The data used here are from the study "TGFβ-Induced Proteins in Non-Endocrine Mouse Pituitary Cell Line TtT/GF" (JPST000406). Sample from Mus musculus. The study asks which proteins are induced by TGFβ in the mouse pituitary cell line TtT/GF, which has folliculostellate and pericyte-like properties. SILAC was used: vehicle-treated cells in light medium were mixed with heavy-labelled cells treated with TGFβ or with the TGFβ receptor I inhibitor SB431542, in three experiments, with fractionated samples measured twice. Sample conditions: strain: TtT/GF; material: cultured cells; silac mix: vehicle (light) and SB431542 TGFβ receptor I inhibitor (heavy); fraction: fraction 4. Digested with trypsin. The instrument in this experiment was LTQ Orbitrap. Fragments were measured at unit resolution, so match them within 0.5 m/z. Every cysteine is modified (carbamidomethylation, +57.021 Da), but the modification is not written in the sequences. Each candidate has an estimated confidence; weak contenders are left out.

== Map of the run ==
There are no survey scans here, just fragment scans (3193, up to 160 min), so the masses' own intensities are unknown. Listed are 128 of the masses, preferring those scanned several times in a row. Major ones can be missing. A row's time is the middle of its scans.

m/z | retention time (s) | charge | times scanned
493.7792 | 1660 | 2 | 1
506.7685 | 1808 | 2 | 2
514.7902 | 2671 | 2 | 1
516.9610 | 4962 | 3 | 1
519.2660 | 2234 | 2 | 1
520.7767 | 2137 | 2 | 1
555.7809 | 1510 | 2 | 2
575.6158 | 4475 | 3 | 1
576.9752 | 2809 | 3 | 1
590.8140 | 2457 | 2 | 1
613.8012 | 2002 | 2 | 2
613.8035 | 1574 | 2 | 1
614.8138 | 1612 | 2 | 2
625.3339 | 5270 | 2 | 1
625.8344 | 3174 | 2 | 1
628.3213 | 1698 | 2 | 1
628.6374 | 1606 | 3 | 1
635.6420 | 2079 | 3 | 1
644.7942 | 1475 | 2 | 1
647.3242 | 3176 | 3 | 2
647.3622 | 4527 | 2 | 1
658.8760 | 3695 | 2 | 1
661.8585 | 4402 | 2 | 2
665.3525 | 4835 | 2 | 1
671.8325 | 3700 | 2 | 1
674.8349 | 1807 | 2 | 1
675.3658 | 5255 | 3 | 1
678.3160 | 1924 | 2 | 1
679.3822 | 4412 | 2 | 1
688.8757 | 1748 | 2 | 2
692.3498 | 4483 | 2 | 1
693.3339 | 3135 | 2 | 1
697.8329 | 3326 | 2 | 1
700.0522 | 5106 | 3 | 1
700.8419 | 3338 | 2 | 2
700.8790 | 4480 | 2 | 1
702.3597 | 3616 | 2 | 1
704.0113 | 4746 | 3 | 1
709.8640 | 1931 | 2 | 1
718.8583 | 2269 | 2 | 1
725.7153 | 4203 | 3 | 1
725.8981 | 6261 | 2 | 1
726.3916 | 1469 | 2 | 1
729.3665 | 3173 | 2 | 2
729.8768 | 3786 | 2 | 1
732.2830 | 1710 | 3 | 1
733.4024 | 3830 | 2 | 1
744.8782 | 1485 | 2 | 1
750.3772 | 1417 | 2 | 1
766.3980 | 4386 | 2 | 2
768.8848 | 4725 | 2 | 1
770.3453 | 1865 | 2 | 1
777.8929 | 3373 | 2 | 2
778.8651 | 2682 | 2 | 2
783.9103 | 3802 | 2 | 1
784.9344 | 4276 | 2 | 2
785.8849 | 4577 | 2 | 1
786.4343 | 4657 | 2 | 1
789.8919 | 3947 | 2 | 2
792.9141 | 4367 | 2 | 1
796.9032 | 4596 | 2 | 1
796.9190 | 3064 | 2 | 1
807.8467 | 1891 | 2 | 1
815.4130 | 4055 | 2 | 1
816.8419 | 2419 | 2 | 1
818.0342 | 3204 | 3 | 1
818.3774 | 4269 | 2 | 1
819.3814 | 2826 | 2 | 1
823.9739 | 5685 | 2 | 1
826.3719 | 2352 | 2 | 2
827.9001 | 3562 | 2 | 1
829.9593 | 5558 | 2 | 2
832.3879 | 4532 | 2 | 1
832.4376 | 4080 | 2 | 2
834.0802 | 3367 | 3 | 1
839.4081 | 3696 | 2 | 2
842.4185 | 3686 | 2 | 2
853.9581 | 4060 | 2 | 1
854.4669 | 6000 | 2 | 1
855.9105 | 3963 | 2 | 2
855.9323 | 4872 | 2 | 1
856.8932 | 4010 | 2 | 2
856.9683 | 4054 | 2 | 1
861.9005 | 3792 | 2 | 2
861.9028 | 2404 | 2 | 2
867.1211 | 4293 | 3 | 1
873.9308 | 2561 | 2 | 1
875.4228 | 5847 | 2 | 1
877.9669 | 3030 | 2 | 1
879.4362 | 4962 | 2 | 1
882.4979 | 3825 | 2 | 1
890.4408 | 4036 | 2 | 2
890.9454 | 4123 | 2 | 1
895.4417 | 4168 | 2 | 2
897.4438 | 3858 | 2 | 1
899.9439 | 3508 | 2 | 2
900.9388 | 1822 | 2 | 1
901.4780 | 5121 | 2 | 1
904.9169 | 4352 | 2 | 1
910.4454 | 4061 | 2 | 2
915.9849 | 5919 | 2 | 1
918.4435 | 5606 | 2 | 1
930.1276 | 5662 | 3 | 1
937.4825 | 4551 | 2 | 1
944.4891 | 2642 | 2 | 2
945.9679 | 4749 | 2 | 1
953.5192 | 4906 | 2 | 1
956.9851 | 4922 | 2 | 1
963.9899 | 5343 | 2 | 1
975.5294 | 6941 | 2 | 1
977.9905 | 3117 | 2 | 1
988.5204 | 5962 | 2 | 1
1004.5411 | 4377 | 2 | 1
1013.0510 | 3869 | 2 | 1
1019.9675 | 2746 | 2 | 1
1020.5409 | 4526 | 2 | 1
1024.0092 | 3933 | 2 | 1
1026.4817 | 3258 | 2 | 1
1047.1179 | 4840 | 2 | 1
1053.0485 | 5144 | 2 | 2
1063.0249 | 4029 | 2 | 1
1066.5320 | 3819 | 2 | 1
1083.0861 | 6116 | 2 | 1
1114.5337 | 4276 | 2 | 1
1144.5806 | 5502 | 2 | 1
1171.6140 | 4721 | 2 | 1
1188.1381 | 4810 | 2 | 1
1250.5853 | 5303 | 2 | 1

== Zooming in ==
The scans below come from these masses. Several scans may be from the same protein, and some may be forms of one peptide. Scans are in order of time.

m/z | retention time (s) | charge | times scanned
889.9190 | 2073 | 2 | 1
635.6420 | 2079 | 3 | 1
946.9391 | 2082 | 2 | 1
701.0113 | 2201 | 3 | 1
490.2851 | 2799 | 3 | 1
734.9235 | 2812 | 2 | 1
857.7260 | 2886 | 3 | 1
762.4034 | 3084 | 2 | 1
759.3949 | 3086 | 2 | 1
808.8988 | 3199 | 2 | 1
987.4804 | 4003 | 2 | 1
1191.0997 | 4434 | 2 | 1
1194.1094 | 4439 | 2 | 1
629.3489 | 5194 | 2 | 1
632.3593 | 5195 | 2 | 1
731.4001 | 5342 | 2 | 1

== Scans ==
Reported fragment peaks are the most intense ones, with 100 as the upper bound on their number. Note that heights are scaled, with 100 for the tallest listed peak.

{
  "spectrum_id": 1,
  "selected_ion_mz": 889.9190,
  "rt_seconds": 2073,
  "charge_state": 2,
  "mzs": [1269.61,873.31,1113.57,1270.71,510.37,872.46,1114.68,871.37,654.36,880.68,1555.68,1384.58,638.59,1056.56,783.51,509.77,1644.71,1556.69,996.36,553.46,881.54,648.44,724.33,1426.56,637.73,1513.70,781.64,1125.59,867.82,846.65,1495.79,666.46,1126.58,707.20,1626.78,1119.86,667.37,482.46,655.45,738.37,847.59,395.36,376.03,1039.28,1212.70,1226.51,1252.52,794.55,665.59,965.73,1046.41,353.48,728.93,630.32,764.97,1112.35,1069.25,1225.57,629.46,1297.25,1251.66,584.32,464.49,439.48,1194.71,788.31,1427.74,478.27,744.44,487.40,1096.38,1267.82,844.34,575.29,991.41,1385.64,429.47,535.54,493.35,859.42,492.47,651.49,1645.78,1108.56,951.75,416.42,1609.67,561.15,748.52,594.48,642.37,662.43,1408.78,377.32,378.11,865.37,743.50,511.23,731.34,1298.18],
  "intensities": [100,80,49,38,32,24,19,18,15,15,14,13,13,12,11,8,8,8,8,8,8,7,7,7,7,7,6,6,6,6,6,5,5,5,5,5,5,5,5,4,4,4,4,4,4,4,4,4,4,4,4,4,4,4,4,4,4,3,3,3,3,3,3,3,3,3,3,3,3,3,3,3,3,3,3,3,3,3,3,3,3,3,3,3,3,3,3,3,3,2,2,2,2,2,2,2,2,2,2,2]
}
Fragment assignments:
y5 553.46
y6 +T 654.36
y7 +E 783.51
y9 +CL 1056.56
y10 +G 1113.57
y11 +V 1212.70
y12 +G 1269.61
y13 +D 1384.58
y14 +E 1513.70
y15 +M 1644.71
b3 +K(+6.02)ME 395.36
b4 +D 510.37
b6 +GV 666.46
b9 +GCL 996.36
b10 +E 1125.59
b11 +T 1226.51
b13 +AE 1426.56
b14 +E 1555.68
y12-18 1251.66
b3-18 377.32
b4-17 493.35
b6-18 648.44
b8-18 865.37
b10-17 1108.56
b15-17 1609.67
p-18^2 880.68
b4 iso1 511.23
y6 iso1 655.45
y10 iso1 1114.68
b10 iso1 1126.58
y12 iso1 1270.71
y13 iso1 1385.64
b13 iso1 1427.74
b14 iso1 1556.69
y15 iso1 1645.78
Peptide call: K(+6.02)MEDGVGCLETAEEAK(+6.02)
Confidence: 0.99
Close rivals: none found
Source protein: Myosin-9 (Myh9, Q8VDD5)

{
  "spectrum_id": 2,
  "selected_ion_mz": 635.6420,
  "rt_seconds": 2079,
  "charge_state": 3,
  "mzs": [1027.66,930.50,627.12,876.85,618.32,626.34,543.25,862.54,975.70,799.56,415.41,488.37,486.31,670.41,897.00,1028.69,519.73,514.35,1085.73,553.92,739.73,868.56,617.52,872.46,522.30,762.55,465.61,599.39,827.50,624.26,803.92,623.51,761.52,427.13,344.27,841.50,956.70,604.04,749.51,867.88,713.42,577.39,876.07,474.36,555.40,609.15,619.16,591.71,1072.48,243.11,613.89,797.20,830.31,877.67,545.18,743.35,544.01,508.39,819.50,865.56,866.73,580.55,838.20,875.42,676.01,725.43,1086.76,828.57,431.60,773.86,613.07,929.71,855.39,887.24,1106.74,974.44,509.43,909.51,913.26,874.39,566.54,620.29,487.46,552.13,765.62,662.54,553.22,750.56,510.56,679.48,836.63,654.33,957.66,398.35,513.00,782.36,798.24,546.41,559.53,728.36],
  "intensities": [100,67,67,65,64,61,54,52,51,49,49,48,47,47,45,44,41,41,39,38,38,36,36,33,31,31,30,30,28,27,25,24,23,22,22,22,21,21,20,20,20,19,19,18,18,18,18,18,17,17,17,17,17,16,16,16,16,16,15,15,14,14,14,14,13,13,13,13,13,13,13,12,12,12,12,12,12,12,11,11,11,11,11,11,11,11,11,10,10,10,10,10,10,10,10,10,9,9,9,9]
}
Fragment assignments:
y4 555.40
y5 +D 670.41
y6 +E 799.56
y7 +M 930.50
y7^2 465.61
y8^2 +I 522.30
b6 749.51
b7 +I 862.54
b8 +I 975.70
b9 +M 1106.74
b9^2 553.92
b10^2 +E 618.32
b11^2 +D 676.01
b13^2 +QN 797.20
b14^2 +C 876.85
y6-17 782.36
b8^2 or b4-18 488.37
b6 iso1 750.56
Peptide call: K(+6.02)LEEDQIIMEDQNCK(+6.02)
Confidence: 0.99
Close rivals: none found
Source protein: Myosin-9 (Myh9, Q8VDD5)

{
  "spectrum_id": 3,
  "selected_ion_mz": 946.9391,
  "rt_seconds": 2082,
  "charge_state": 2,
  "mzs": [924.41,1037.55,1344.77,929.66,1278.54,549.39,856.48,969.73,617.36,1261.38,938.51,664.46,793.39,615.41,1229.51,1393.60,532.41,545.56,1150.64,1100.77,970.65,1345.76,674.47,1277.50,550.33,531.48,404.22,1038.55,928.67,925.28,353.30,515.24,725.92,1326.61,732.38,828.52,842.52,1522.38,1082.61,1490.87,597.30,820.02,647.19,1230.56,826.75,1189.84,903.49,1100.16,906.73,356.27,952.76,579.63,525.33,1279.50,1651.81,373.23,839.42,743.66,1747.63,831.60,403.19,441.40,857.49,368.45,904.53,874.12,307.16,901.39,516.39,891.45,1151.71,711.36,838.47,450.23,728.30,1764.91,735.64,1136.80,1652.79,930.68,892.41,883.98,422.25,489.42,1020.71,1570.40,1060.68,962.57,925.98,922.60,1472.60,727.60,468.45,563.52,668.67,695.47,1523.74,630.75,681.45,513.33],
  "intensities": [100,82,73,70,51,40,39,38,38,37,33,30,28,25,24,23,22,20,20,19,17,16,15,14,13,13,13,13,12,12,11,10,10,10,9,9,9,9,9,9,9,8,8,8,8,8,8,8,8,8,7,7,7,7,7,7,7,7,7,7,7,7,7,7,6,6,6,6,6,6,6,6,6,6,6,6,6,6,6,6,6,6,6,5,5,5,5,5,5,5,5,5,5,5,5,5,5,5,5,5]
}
Fragment assignments:
y2 +CK 307.16
y4 +QN 549.39
y5 +D 664.46
y6 +E 793.39
y7 +M 924.41
y8 +I 1037.55
y9 +I 1150.64
y10 +Q 1278.54
y11 +D 1393.60
y13 +EE 1651.81
y14 +L 1764.91
b5 615.41
b7 +QI 856.48
b8 +I 969.73
b9 +M 1100.77
b10 +E 1229.51
b11 +D 1344.77
b12 +Q 1472.60
y3-18 403.19
y3-17 404.22
y4-18 531.48
y4-17 532.41
b3-18 353.30
b5-18 597.30
b7-18 838.47
b7-17 839.42
b9-18 1082.61
b11-18 1326.61
a7 828.52
y4 iso1 550.33
b7 iso1 857.49
y7 iso1 925.28
b8 iso1 970.65
y8 iso1 1038.55
y9 iso1 1151.71
b10 iso1 1230.56
y10 iso1 1279.50
b11 iso1 1345.76
y13 iso1 1652.79
Peptide call: KLEEDQIIMEDQNCK
Confidence: 0.99
Close rivals: none found
Source protein: Myosin-9 (Myh9, Q8VDD5)

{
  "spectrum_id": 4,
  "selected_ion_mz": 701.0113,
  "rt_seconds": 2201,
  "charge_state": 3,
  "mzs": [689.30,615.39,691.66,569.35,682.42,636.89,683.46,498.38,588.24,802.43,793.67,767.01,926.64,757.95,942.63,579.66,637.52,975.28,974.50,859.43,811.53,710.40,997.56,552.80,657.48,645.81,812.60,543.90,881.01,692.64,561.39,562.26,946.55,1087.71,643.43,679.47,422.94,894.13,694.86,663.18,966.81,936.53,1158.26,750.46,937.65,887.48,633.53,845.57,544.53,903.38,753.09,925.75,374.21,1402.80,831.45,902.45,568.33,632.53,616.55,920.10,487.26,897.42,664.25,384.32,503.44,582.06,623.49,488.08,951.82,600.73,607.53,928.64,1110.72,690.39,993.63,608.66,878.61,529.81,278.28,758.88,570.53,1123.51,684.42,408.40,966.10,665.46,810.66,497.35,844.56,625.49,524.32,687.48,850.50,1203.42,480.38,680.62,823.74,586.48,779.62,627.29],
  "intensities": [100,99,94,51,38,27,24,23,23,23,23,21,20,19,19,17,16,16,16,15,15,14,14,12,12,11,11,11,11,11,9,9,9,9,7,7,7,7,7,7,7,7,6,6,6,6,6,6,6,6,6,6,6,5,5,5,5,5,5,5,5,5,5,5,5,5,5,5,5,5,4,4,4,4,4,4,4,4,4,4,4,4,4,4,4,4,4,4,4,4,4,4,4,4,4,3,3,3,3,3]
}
Fragment assignments:
y4 384.32
y5 +N 498.38
y6 +A 569.35
y7 +I 682.42
y8 +E 811.53
y9 +D 926.64
y10 +A 997.56
y11 +L 1110.72
y16^2 887.48
b9^2 552.80
b10^2 +A 588.24
b11^2 +D 645.81
b12^2 +E 710.40
b13^2 +I 767.01
b14^2 +A 802.43
b15^2 +N 859.43
b17^2 +SS 946.55
b18^2 +G 975.28
y17-18^2 942.63
b5-17 568.33
b8-17 974.50
b11-18^2 636.89
b13-18^2 757.95
b14-18^2 793.67
y6 iso1 570.53
Peptide call: QAQQER(+6.02)DELADEIANSSGK(+6.02)
Confidence: 0.99
Close rivals: none found
Source protein: Myosin-9 (Myh9, Q8VDD5)

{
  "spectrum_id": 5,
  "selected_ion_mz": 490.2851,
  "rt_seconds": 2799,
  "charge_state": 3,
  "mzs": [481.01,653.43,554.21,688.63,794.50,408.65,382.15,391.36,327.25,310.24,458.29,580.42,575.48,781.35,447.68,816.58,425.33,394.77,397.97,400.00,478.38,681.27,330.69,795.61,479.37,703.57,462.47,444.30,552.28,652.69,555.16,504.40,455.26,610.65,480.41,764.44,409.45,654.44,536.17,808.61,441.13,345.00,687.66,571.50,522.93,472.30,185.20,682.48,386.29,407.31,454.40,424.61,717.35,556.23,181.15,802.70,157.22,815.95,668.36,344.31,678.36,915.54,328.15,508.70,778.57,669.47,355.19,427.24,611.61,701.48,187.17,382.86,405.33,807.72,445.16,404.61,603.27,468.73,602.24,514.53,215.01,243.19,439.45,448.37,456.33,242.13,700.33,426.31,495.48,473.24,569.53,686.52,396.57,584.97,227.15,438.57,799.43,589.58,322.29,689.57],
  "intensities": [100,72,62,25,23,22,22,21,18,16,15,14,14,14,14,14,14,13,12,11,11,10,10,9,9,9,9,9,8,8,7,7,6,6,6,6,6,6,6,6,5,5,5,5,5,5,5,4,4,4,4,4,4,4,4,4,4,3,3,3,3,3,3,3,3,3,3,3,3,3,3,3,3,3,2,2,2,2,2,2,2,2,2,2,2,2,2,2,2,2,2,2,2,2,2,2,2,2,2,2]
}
Fragment assignments:
y1 +R(+6.02) 181.15
y2 +E 310.24
y3 +D 425.33
y5 +VE 653.43
y5^2 327.25
y6 +Q 781.35
y6^2 391.36
y7^2 +L 447.68
y8^2 +L 504.40
b4 462.47
b5 +L 575.48
b6 +L 688.63
b7 +Q 816.58
b8^2 +V 458.29
b9^2 +E 522.93
b10^2 +D 580.42
y3-18 407.31
b4-18 444.30
b7-18^2 400.00
y4 or y9^2 554.21
y3 iso1 426.31
b4-18 iso1 445.16
y5 iso1 654.44
b6 iso1 689.57
Peptide call: LK(+6.02)DVLLQVEDER(+6.02)
Confidence: 0.99
Close rivals: none found
Source protein: Myosin-9 (Myh9, Q8VDD5)

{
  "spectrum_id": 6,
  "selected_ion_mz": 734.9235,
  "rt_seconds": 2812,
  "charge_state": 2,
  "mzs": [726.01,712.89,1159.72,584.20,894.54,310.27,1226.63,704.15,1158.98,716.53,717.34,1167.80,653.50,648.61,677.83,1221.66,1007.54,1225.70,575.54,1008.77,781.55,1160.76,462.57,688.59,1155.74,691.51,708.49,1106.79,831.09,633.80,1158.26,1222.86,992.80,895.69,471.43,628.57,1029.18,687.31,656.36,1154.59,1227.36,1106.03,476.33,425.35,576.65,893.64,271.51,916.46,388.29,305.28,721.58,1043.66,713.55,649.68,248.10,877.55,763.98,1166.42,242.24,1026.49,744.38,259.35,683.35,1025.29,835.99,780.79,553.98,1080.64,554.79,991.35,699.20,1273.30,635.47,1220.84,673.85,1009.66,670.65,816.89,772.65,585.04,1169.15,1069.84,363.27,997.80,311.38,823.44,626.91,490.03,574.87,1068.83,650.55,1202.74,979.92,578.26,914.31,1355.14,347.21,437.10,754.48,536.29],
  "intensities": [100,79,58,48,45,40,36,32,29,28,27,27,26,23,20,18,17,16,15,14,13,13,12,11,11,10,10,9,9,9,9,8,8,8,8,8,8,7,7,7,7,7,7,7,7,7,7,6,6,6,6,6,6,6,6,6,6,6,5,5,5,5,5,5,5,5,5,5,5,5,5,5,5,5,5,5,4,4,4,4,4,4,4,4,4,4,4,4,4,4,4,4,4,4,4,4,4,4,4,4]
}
Same neutral mass as scan 5, at another charge and at about the same time. Recurring here: scan 5's b4, b5, b6, y2, y3, y5 and y6.
Fragment assignments:
y2 +ER(+6.02) 310.27
y3 +D 425.35
y5 +VE 653.50
y6 +Q 781.55
y7 +L 894.54
y8 +L 1007.54
y9 +V 1106.79
y10 +D 1221.66
b3 +LK(+6.02)D 363.27
b4 +V 462.57
b5 +L 575.54
b6 +L 688.59
b10 1159.72
y4-18 536.29
y5-18 635.47
y7-17 877.55
b6-18 670.65
p-18^2 726.01
b5 iso1 576.65
y7 iso1 895.69
b10 iso1 1160.76
Peptide call: LK(+6.02)DVLLQVEDER(+6.02)
Confidence: 0.99
Close rivals: none found
Source protein: Myosin-9 (Myh9, Q8VDD5)

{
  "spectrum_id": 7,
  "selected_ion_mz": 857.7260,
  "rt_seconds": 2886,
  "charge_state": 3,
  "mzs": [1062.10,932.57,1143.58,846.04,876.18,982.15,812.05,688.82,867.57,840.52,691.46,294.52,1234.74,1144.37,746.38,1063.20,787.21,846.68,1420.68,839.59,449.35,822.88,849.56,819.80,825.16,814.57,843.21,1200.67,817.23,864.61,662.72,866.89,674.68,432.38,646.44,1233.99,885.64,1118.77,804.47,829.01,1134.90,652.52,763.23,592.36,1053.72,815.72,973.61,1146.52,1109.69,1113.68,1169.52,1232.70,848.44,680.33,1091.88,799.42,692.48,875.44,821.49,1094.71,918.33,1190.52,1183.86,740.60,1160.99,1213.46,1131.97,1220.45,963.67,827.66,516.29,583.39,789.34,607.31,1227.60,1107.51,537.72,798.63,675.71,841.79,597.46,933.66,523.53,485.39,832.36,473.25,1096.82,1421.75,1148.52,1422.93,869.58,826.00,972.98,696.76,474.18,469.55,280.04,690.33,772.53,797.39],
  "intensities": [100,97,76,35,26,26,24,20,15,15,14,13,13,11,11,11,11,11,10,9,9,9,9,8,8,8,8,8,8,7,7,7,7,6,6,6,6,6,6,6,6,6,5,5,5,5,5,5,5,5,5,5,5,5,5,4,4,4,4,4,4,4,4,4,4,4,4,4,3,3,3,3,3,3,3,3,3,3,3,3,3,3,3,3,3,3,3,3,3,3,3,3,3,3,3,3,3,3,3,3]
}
Fragment assignments:
y11^2 688.82
y12^2 +D 746.38
y13^2 +M 812.05
y14^2 +Q 876.18
y15^2 +L 932.57
y16^2 +V 982.15
y17^2 +C 1062.10
y18^2 +Y 1143.58
y19^2 +N 1200.67
y20^3 +G 819.80
b4 449.35
b7 +CVL 821.49
b13^2 787.21
b19^2 1146.52
Peptide call: NGNYCVLQMDQSYK(+6.02)PDENEVR(+6.02)
Confidence: 0.99
Close rivals: none found
Source protein: Bifunctional purine biosynthesis protein ATIC (Atic, Q9CWJ9)

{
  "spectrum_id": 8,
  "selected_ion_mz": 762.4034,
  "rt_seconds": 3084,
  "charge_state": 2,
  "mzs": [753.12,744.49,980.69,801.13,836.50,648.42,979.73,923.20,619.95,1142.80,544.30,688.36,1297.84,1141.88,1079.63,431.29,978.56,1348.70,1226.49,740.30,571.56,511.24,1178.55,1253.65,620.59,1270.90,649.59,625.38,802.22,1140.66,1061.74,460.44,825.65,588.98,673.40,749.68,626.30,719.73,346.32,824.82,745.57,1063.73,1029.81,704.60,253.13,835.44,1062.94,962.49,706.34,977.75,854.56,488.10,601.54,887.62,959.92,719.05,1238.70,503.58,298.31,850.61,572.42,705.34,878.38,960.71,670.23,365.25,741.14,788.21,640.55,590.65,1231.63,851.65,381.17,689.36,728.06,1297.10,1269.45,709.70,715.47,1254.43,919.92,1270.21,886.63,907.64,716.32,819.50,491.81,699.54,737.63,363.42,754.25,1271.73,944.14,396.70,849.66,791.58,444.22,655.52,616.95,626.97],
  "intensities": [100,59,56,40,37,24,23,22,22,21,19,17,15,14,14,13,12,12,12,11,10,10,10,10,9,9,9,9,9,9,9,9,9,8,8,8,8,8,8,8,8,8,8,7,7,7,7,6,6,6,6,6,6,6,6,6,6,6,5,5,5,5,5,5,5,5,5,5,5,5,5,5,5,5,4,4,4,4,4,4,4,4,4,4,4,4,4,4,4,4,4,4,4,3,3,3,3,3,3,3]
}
Fragment assignments:
y4 511.24
y7 +PVE 836.50
y8 +S 923.20
y9 +G 980.69
y10 +V 1079.63
y11 +F 1226.49
y12 +A 1297.84
b3 +IIA 298.31
b5 +FV 544.30
b6 +G 601.54
b7 +S 688.36
y9-18 962.49
p-18^2 753.12
b7 iso1 689.36
Peptide call: IIAFVGSPVEDNEK(+6.02)
Confidence: 0.99
Close rivals: none found
Source protein: Isoform Rpn10B of 26S proteasome non-ATPase regulatory subunit 4 (Psmd4, O35226-2) (or a close relative)

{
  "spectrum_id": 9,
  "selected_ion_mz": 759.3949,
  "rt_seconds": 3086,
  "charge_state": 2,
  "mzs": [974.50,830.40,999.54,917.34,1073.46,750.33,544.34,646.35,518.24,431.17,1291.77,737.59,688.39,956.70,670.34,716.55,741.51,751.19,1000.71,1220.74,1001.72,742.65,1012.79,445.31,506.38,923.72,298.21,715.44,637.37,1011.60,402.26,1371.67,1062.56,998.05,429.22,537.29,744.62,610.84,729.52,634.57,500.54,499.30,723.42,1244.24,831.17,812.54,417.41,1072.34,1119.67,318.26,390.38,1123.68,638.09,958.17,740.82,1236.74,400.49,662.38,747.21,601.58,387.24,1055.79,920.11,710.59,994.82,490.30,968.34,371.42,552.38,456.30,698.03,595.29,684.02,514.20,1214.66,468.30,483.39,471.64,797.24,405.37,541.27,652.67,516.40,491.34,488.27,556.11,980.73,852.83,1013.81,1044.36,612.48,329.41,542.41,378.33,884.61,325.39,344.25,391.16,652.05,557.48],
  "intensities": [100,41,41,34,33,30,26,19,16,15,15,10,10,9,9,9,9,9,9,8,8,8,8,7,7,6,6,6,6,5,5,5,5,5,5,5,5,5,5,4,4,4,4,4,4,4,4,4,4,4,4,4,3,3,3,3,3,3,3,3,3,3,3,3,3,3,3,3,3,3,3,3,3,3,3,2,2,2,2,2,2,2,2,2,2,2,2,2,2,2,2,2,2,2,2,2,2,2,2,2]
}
Relative to scan 8, the neutral mass is about 6.02 Da lighter. Recurring here: scan 8's b3, b5 and b7. Shifted by that mass: that scan's y7 to 830.40, y8 to 917.34, y9 to 974.50, y10 to 1073.46, y11 to 1220.74.
Fragment assignments:
y7 830.40
y8 +S 917.34
y9 +G 974.50
y10 +V 1073.46
y11 +F 1220.74
y12 +A 1291.77
y12^2 646.35
b3 +IIA 298.21
b4 +F 445.31
b5 +V 544.34
b7 +GS 688.39
b9 +PV 884.61
b13 1371.67
b7-18 670.34
a5 516.40
a12 1214.66
p-18^2 750.33
Peptide call: IIAFVGSPVEDNEK
Confidence: 0.99
Close rivals: none found
Source protein: Isoform Rpn10B of 26S proteasome non-ATPase regulatory subunit 4 (Psmd4, O35226-2) (or a close relative)

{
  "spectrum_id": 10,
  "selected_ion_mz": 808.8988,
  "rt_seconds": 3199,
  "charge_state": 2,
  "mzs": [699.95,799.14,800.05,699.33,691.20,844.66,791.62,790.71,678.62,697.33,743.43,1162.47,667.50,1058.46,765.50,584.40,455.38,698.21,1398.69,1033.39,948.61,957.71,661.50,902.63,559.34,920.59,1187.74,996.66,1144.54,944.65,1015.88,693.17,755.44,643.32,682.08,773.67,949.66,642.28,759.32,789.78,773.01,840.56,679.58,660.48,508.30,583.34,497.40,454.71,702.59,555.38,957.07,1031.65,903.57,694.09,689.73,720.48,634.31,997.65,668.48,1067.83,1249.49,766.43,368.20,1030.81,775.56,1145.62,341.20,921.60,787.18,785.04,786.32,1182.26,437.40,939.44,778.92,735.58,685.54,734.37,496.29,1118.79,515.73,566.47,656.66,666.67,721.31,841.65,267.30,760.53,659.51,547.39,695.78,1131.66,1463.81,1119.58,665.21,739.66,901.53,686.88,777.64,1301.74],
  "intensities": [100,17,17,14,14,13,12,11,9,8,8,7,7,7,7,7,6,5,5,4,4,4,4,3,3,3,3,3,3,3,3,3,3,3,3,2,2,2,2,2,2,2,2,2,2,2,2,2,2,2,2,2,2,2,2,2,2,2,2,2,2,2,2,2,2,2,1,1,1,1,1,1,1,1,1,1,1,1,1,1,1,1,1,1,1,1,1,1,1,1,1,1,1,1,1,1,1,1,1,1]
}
Fragment assignments:
y4 455.38
y5 +E 584.40
y6 +L 697.33
y7 +F 844.66
y8 +L 957.71
y9 +T 1058.46
y10 +E 1187.74
y12 +PN 1398.69
y12^2 699.95
y13^2 +S 743.43
b5 559.34
b6 +T 660.48
b8 +LF 920.59
b9 +L 1033.39
b10 +E 1162.47
y12-18^2 691.20
b6-18 642.28
b6-17 643.32
b7-18 755.44
b8-18 902.63
b10-18 1144.54
b8-18 iso1 903.57
b8 iso1 921.60
Peptide call: MSPNETLFLESTNK(+6.02)
Confidence: 0.99
Close rivals: none found
Source protein: Ras-related GTP-binding protein C (Rragc, Q99K70)

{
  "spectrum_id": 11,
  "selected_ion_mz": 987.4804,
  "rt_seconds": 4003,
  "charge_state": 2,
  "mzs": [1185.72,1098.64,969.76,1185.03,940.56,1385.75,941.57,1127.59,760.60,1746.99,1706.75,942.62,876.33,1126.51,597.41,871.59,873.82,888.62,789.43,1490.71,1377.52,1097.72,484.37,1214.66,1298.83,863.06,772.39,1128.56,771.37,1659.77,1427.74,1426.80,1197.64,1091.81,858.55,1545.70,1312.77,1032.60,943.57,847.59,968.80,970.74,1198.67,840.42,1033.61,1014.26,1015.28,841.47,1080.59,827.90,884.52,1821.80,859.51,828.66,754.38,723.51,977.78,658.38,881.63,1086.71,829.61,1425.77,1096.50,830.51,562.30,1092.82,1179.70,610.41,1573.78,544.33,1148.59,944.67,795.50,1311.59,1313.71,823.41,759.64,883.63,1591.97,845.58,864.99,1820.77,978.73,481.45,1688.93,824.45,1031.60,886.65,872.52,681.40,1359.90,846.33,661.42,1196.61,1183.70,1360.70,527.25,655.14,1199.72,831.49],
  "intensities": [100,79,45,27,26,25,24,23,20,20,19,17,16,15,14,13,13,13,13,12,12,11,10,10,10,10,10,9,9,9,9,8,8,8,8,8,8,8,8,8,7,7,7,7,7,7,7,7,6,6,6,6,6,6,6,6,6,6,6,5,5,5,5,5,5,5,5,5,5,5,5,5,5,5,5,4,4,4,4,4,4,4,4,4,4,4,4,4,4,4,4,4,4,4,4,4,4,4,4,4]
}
Fragment assignments:
y4 484.37
y5 +L 597.41
y6 +Y 760.60
y7 +Q 888.62
y9 +PI 1098.64
y10 +S 1185.72
y11 +L 1298.83
y12 +S 1385.75
y13 +C 1545.70
y14 +N 1659.77
y15 +S 1746.99
b7 789.43
b8 +S 876.33
b10 +PI 1086.71
b11 +Q 1214.66
b12 +Y 1377.52
b13 +L 1490.71
b14 +T 1591.97
b15 +D 1706.75
b16 +D 1821.80
y7-17 871.59
y9-18 1080.59
b6-18 658.38
b7-18 771.37
b7-17 772.39
b8-18 858.55
b11-18 1196.61
b11-17 1197.64
b14-18 1573.78
b15-18 1688.93
y7-17 iso1 872.52
b11-17 iso1 1198.67
Peptide call: VQSNCSLSPIQYLTDDK(+6.02)
Confidence: 0.99
Close rivals: none found
Source protein: von Willebrand factor A domain-containing protein 5A (Vwa5a, Q99KC8)

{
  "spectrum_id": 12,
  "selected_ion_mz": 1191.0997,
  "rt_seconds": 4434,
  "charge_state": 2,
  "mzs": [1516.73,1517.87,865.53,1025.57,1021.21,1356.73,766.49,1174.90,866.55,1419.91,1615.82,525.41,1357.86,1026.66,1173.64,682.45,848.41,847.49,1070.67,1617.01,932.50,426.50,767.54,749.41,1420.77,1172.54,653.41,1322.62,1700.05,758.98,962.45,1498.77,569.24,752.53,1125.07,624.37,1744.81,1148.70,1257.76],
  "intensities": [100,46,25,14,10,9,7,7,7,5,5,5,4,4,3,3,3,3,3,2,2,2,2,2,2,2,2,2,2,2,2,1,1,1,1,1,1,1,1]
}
Fragment assignments:
y5 682.45
y8 +PMD 1025.57
y12 1419.91
y13 +P 1516.73
y14 +V 1615.82
y18^2 1021.21
y19^2 +V 1070.67
b8 766.49
b9 +V 865.53
b13 1257.76
b14 +V 1356.73
y13-18 1498.77
b8-17 749.41
b9-18 847.49
b9-17 848.41
b8 iso1 767.54
b9 iso1 866.55
y8 iso1 1026.66
b14 iso1 1357.86
y12 iso1 1420.77
y13 iso1 1517.87
y14 iso1 1617.01
Peptide call: GAIVPAQEVPPPTVPMDYSWAR
Confidence: 0.90
Close rivals: none found
Source protein: ATP-citrate synthase (Acly, Q91V92)

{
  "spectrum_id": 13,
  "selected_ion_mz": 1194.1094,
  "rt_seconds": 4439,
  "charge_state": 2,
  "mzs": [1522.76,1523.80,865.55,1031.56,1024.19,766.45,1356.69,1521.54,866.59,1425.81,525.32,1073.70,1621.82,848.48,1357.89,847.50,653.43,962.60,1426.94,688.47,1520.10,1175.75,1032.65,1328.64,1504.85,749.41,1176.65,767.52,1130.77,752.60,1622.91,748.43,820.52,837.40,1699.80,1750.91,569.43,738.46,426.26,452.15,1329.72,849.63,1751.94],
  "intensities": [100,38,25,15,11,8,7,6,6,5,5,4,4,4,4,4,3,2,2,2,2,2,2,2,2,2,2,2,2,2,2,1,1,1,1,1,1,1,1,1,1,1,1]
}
Relative to scan 12, this peptide measures about 6.02 Da heavier. The peaks in common include scan 12's b8, b9 and b14. Moved by the same mass, divided by the ion's charge: scan 12's y5 to 688.47, y8 to 1031.56, y13 to 1522.76, y14 to 1621.82, y18^2 to 1024.19.
Fragment assignments:
y4 525.32
y5 +Y 688.47
y8 +PMD 1031.56
y13 1522.76
y14 +V 1621.82
y18^2 1024.19
y19^2 +V 1073.70
b8 766.45
b9 +V 865.55
b10 +P 962.60
b14 1356.69
b8-18 748.43
b8-17 749.41
b9-18 847.50
b9-17 848.48
b8 iso1 767.52
b9-17 iso1 849.63
b9 iso1 866.59
y8 iso1 1032.65
y13 iso1 1523.80
y14 iso1 1622.91
Peptide call: GAIVPAQEVPPPTVPMDYSWAR(+6.02)
Confidence: 0.99
Close rivals: none found
Source protein: ATP-citrate synthase (Acly, Q91V92)

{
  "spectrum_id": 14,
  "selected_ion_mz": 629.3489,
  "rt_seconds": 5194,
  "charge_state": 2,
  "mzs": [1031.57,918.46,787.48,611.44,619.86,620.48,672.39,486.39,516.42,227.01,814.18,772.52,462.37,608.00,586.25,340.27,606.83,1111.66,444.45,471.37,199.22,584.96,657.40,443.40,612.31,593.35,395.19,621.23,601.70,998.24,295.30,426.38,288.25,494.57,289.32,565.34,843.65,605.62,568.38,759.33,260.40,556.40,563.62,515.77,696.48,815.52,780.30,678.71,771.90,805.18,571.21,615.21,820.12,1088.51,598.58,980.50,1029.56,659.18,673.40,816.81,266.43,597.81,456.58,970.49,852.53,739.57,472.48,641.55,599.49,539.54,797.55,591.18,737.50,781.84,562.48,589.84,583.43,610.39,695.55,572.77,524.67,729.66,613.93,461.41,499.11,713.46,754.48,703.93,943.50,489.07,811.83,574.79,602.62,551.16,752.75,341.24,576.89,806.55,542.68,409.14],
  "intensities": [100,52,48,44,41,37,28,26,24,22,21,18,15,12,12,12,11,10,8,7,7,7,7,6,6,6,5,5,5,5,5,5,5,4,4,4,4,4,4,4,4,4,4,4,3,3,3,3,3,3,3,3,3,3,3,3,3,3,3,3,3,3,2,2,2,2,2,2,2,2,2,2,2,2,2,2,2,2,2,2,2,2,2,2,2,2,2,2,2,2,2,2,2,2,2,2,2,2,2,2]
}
Fragment assignments:
y4 486.39
y5 +W 672.39
y6 +D 787.48
y7 +M 918.46
y8 +L 1031.57
y8^2 516.42
b3 +LLL 340.27
b4 +M 471.37
b5 +D 586.25
b6 +W 772.52
b9 +PEL 1111.66
b5-18 568.38
b6-18 754.48
b8-18 980.50
a2 199.22
a4 443.40
p-18^2 619.86
b4 iso1 472.48
y5 iso1 673.40
Peptide call: LLLMDWPELK
Confidence: 0.99
Close rivals: none found
Source protein: Structural maintenance of chromosomes flexible hinge domain-containing protein 1 (Smchd1, Q6P5D8)

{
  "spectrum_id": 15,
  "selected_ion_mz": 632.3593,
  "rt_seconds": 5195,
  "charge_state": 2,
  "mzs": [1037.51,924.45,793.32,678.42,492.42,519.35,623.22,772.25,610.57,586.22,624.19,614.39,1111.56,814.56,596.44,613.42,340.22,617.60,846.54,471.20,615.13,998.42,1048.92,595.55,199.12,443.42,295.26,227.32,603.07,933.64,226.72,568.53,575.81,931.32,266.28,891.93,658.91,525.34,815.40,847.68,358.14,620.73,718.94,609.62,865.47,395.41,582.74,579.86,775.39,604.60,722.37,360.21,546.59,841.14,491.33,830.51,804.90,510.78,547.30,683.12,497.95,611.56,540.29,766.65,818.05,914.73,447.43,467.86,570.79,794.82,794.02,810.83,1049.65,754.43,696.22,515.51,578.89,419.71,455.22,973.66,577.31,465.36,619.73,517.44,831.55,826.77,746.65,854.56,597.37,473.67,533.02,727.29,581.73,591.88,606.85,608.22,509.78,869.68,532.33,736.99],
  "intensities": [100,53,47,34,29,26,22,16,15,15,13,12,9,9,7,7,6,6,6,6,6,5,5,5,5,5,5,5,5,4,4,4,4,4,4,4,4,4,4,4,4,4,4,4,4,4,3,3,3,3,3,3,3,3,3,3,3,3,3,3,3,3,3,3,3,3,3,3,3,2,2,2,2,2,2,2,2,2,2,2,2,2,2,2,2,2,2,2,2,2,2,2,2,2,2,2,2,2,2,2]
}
Against scan 14, this peptide measures about 6.02 Da heavier. The peaks in common include that scan's b3, b4, b5, b6 and b9. Moved by the same mass: scan 14's y4 to 492.42, y5 to 678.42, y6 to 793.32, y7 to 924.45, y8 to 1037.51.
Fragment assignments:
y2 +LK(+6.02) 266.28
y4 +PE 492.42
y5 +W 678.42
y6 +D 793.32
y7 +M 924.45
y8 +L 1037.51
y8^2 519.35
b3 +LLL 340.22
b4 +M 471.20
b5 +D 586.22
b6 +W 772.25
b8 +PE 998.42
b9 +L 1111.56
y6-18 775.39
b6-18 754.43
a2 199.12
p-18^2 623.22
Peptide call: LLLMDWPELK(+6.02)
Confidence: 0.99
Close rivals: none found
Source protein: Structural maintenance of chromosomes flexible hinge domain-containing protein 1 (Smchd1, Q6P5D8)

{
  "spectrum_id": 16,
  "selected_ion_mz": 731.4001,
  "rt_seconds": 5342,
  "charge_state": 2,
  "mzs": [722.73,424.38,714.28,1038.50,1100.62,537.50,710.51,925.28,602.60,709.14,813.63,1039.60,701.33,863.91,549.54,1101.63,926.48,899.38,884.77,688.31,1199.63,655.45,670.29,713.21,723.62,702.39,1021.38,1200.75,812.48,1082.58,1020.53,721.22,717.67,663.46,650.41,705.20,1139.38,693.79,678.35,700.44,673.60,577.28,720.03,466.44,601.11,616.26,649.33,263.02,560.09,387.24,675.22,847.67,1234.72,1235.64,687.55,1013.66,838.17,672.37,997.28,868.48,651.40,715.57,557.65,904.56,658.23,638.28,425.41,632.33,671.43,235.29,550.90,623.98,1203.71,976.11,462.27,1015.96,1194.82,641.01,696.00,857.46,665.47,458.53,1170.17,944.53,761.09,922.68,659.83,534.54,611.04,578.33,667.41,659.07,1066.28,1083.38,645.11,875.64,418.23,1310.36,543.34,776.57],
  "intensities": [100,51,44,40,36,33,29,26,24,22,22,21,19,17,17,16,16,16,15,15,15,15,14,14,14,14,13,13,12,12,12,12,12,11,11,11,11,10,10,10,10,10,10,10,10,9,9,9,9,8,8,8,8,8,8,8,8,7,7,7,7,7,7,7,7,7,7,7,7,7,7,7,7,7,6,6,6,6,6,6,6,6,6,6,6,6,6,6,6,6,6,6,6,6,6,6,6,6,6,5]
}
Fragment assignments:
y4 424.38
y5 +I 537.50
y6 +L 650.41
y7 +Y 813.63
y8 +A 884.77
y9 +E 1013.66
y10 +S 1100.62
y10^2 550.90
y11 +V 1199.63
b2 +DF 263.02
b6 649.33
b7 +Y 812.48
b8 +L 925.28
b9 +I 1038.50
y10-18 1082.58
b9-18 1020.53
b11-18 1234.72
a2 235.29
p-18^2 722.73
y4 iso1 425.41
b9 iso1 1039.60
y10-18 iso1 1083.38
y10 iso1 1101.63
y11 iso1 1200.75
Peptide call: DFVSEAYLITLGK(+6.02)
Confidence: 0.50
Close rivals: DFVSEAYLLTLGK(+6.02) (0.50)
I/L variants: identical fragment masses.
Source protein: Cytoplasmic FMR1-interacting protein (Cyfip1, A0A0R4J119) (or a close relative)

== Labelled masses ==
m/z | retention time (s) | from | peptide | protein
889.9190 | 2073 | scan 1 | K(+6.02)MEDGVGCLETAEEAK(+6.02) | Myh9
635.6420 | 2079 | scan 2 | K(+6.02)LEEDQIIMEDQNCK(+6.02) | Myh9
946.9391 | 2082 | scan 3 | KLEEDQIIMEDQNCK | Myh9
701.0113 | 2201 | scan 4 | QAQQER(+6.02)DELADEIANSSGK(+6.02) | Myh9
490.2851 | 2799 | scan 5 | LK(+6.02)DVLLQVEDER(+6.02) | Myh9
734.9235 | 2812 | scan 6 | LK(+6.02)DVLLQVEDER(+6.02) | Myh9
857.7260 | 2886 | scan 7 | NGNYCVLQMDQSYK(+6.02)PDENEVR(+6.02) | Atic
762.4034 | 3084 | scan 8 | IIAFVGSPVEDNEK(+6.02) | Psmd4 (or a close relative)
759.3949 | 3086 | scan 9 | IIAFVGSPVEDNEK | Psmd4 (or a close relative)
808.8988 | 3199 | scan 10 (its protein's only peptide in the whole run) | MSPNETLFLESTNK(+6.02) | Rragc (rests on one peptide)
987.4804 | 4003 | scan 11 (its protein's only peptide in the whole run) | VQSNCSLSPIQYLTDDK(+6.02) | Vwa5a (rests on one peptide)
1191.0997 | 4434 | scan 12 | GAIVPAQEVPPPTVPMDYSWAR | Acly
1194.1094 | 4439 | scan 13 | GAIVPAQEVPPPTVPMDYSWAR(+6.02) | Acly
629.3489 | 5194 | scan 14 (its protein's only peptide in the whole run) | LLLMDWPELK | Smchd1 (rests on one peptide)
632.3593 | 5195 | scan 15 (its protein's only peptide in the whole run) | LLLMDWPELK(+6.02) | Smchd1 (rests on one peptide)
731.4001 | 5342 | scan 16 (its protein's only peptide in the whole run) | DFVSEAYLITLGK(+6.02) (I or L uncertain) | Cyfip1 (or a close relative) (rests on one peptide)

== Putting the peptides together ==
- Scans 1, 2, 3, 4, 5 and 6: 4 peptides of Myosin-9 (Myh9, Q8VDD5). These scans cover residues 975-989, 1372-1387, 1698-1716 and 1844-1855 of its 1960 residues.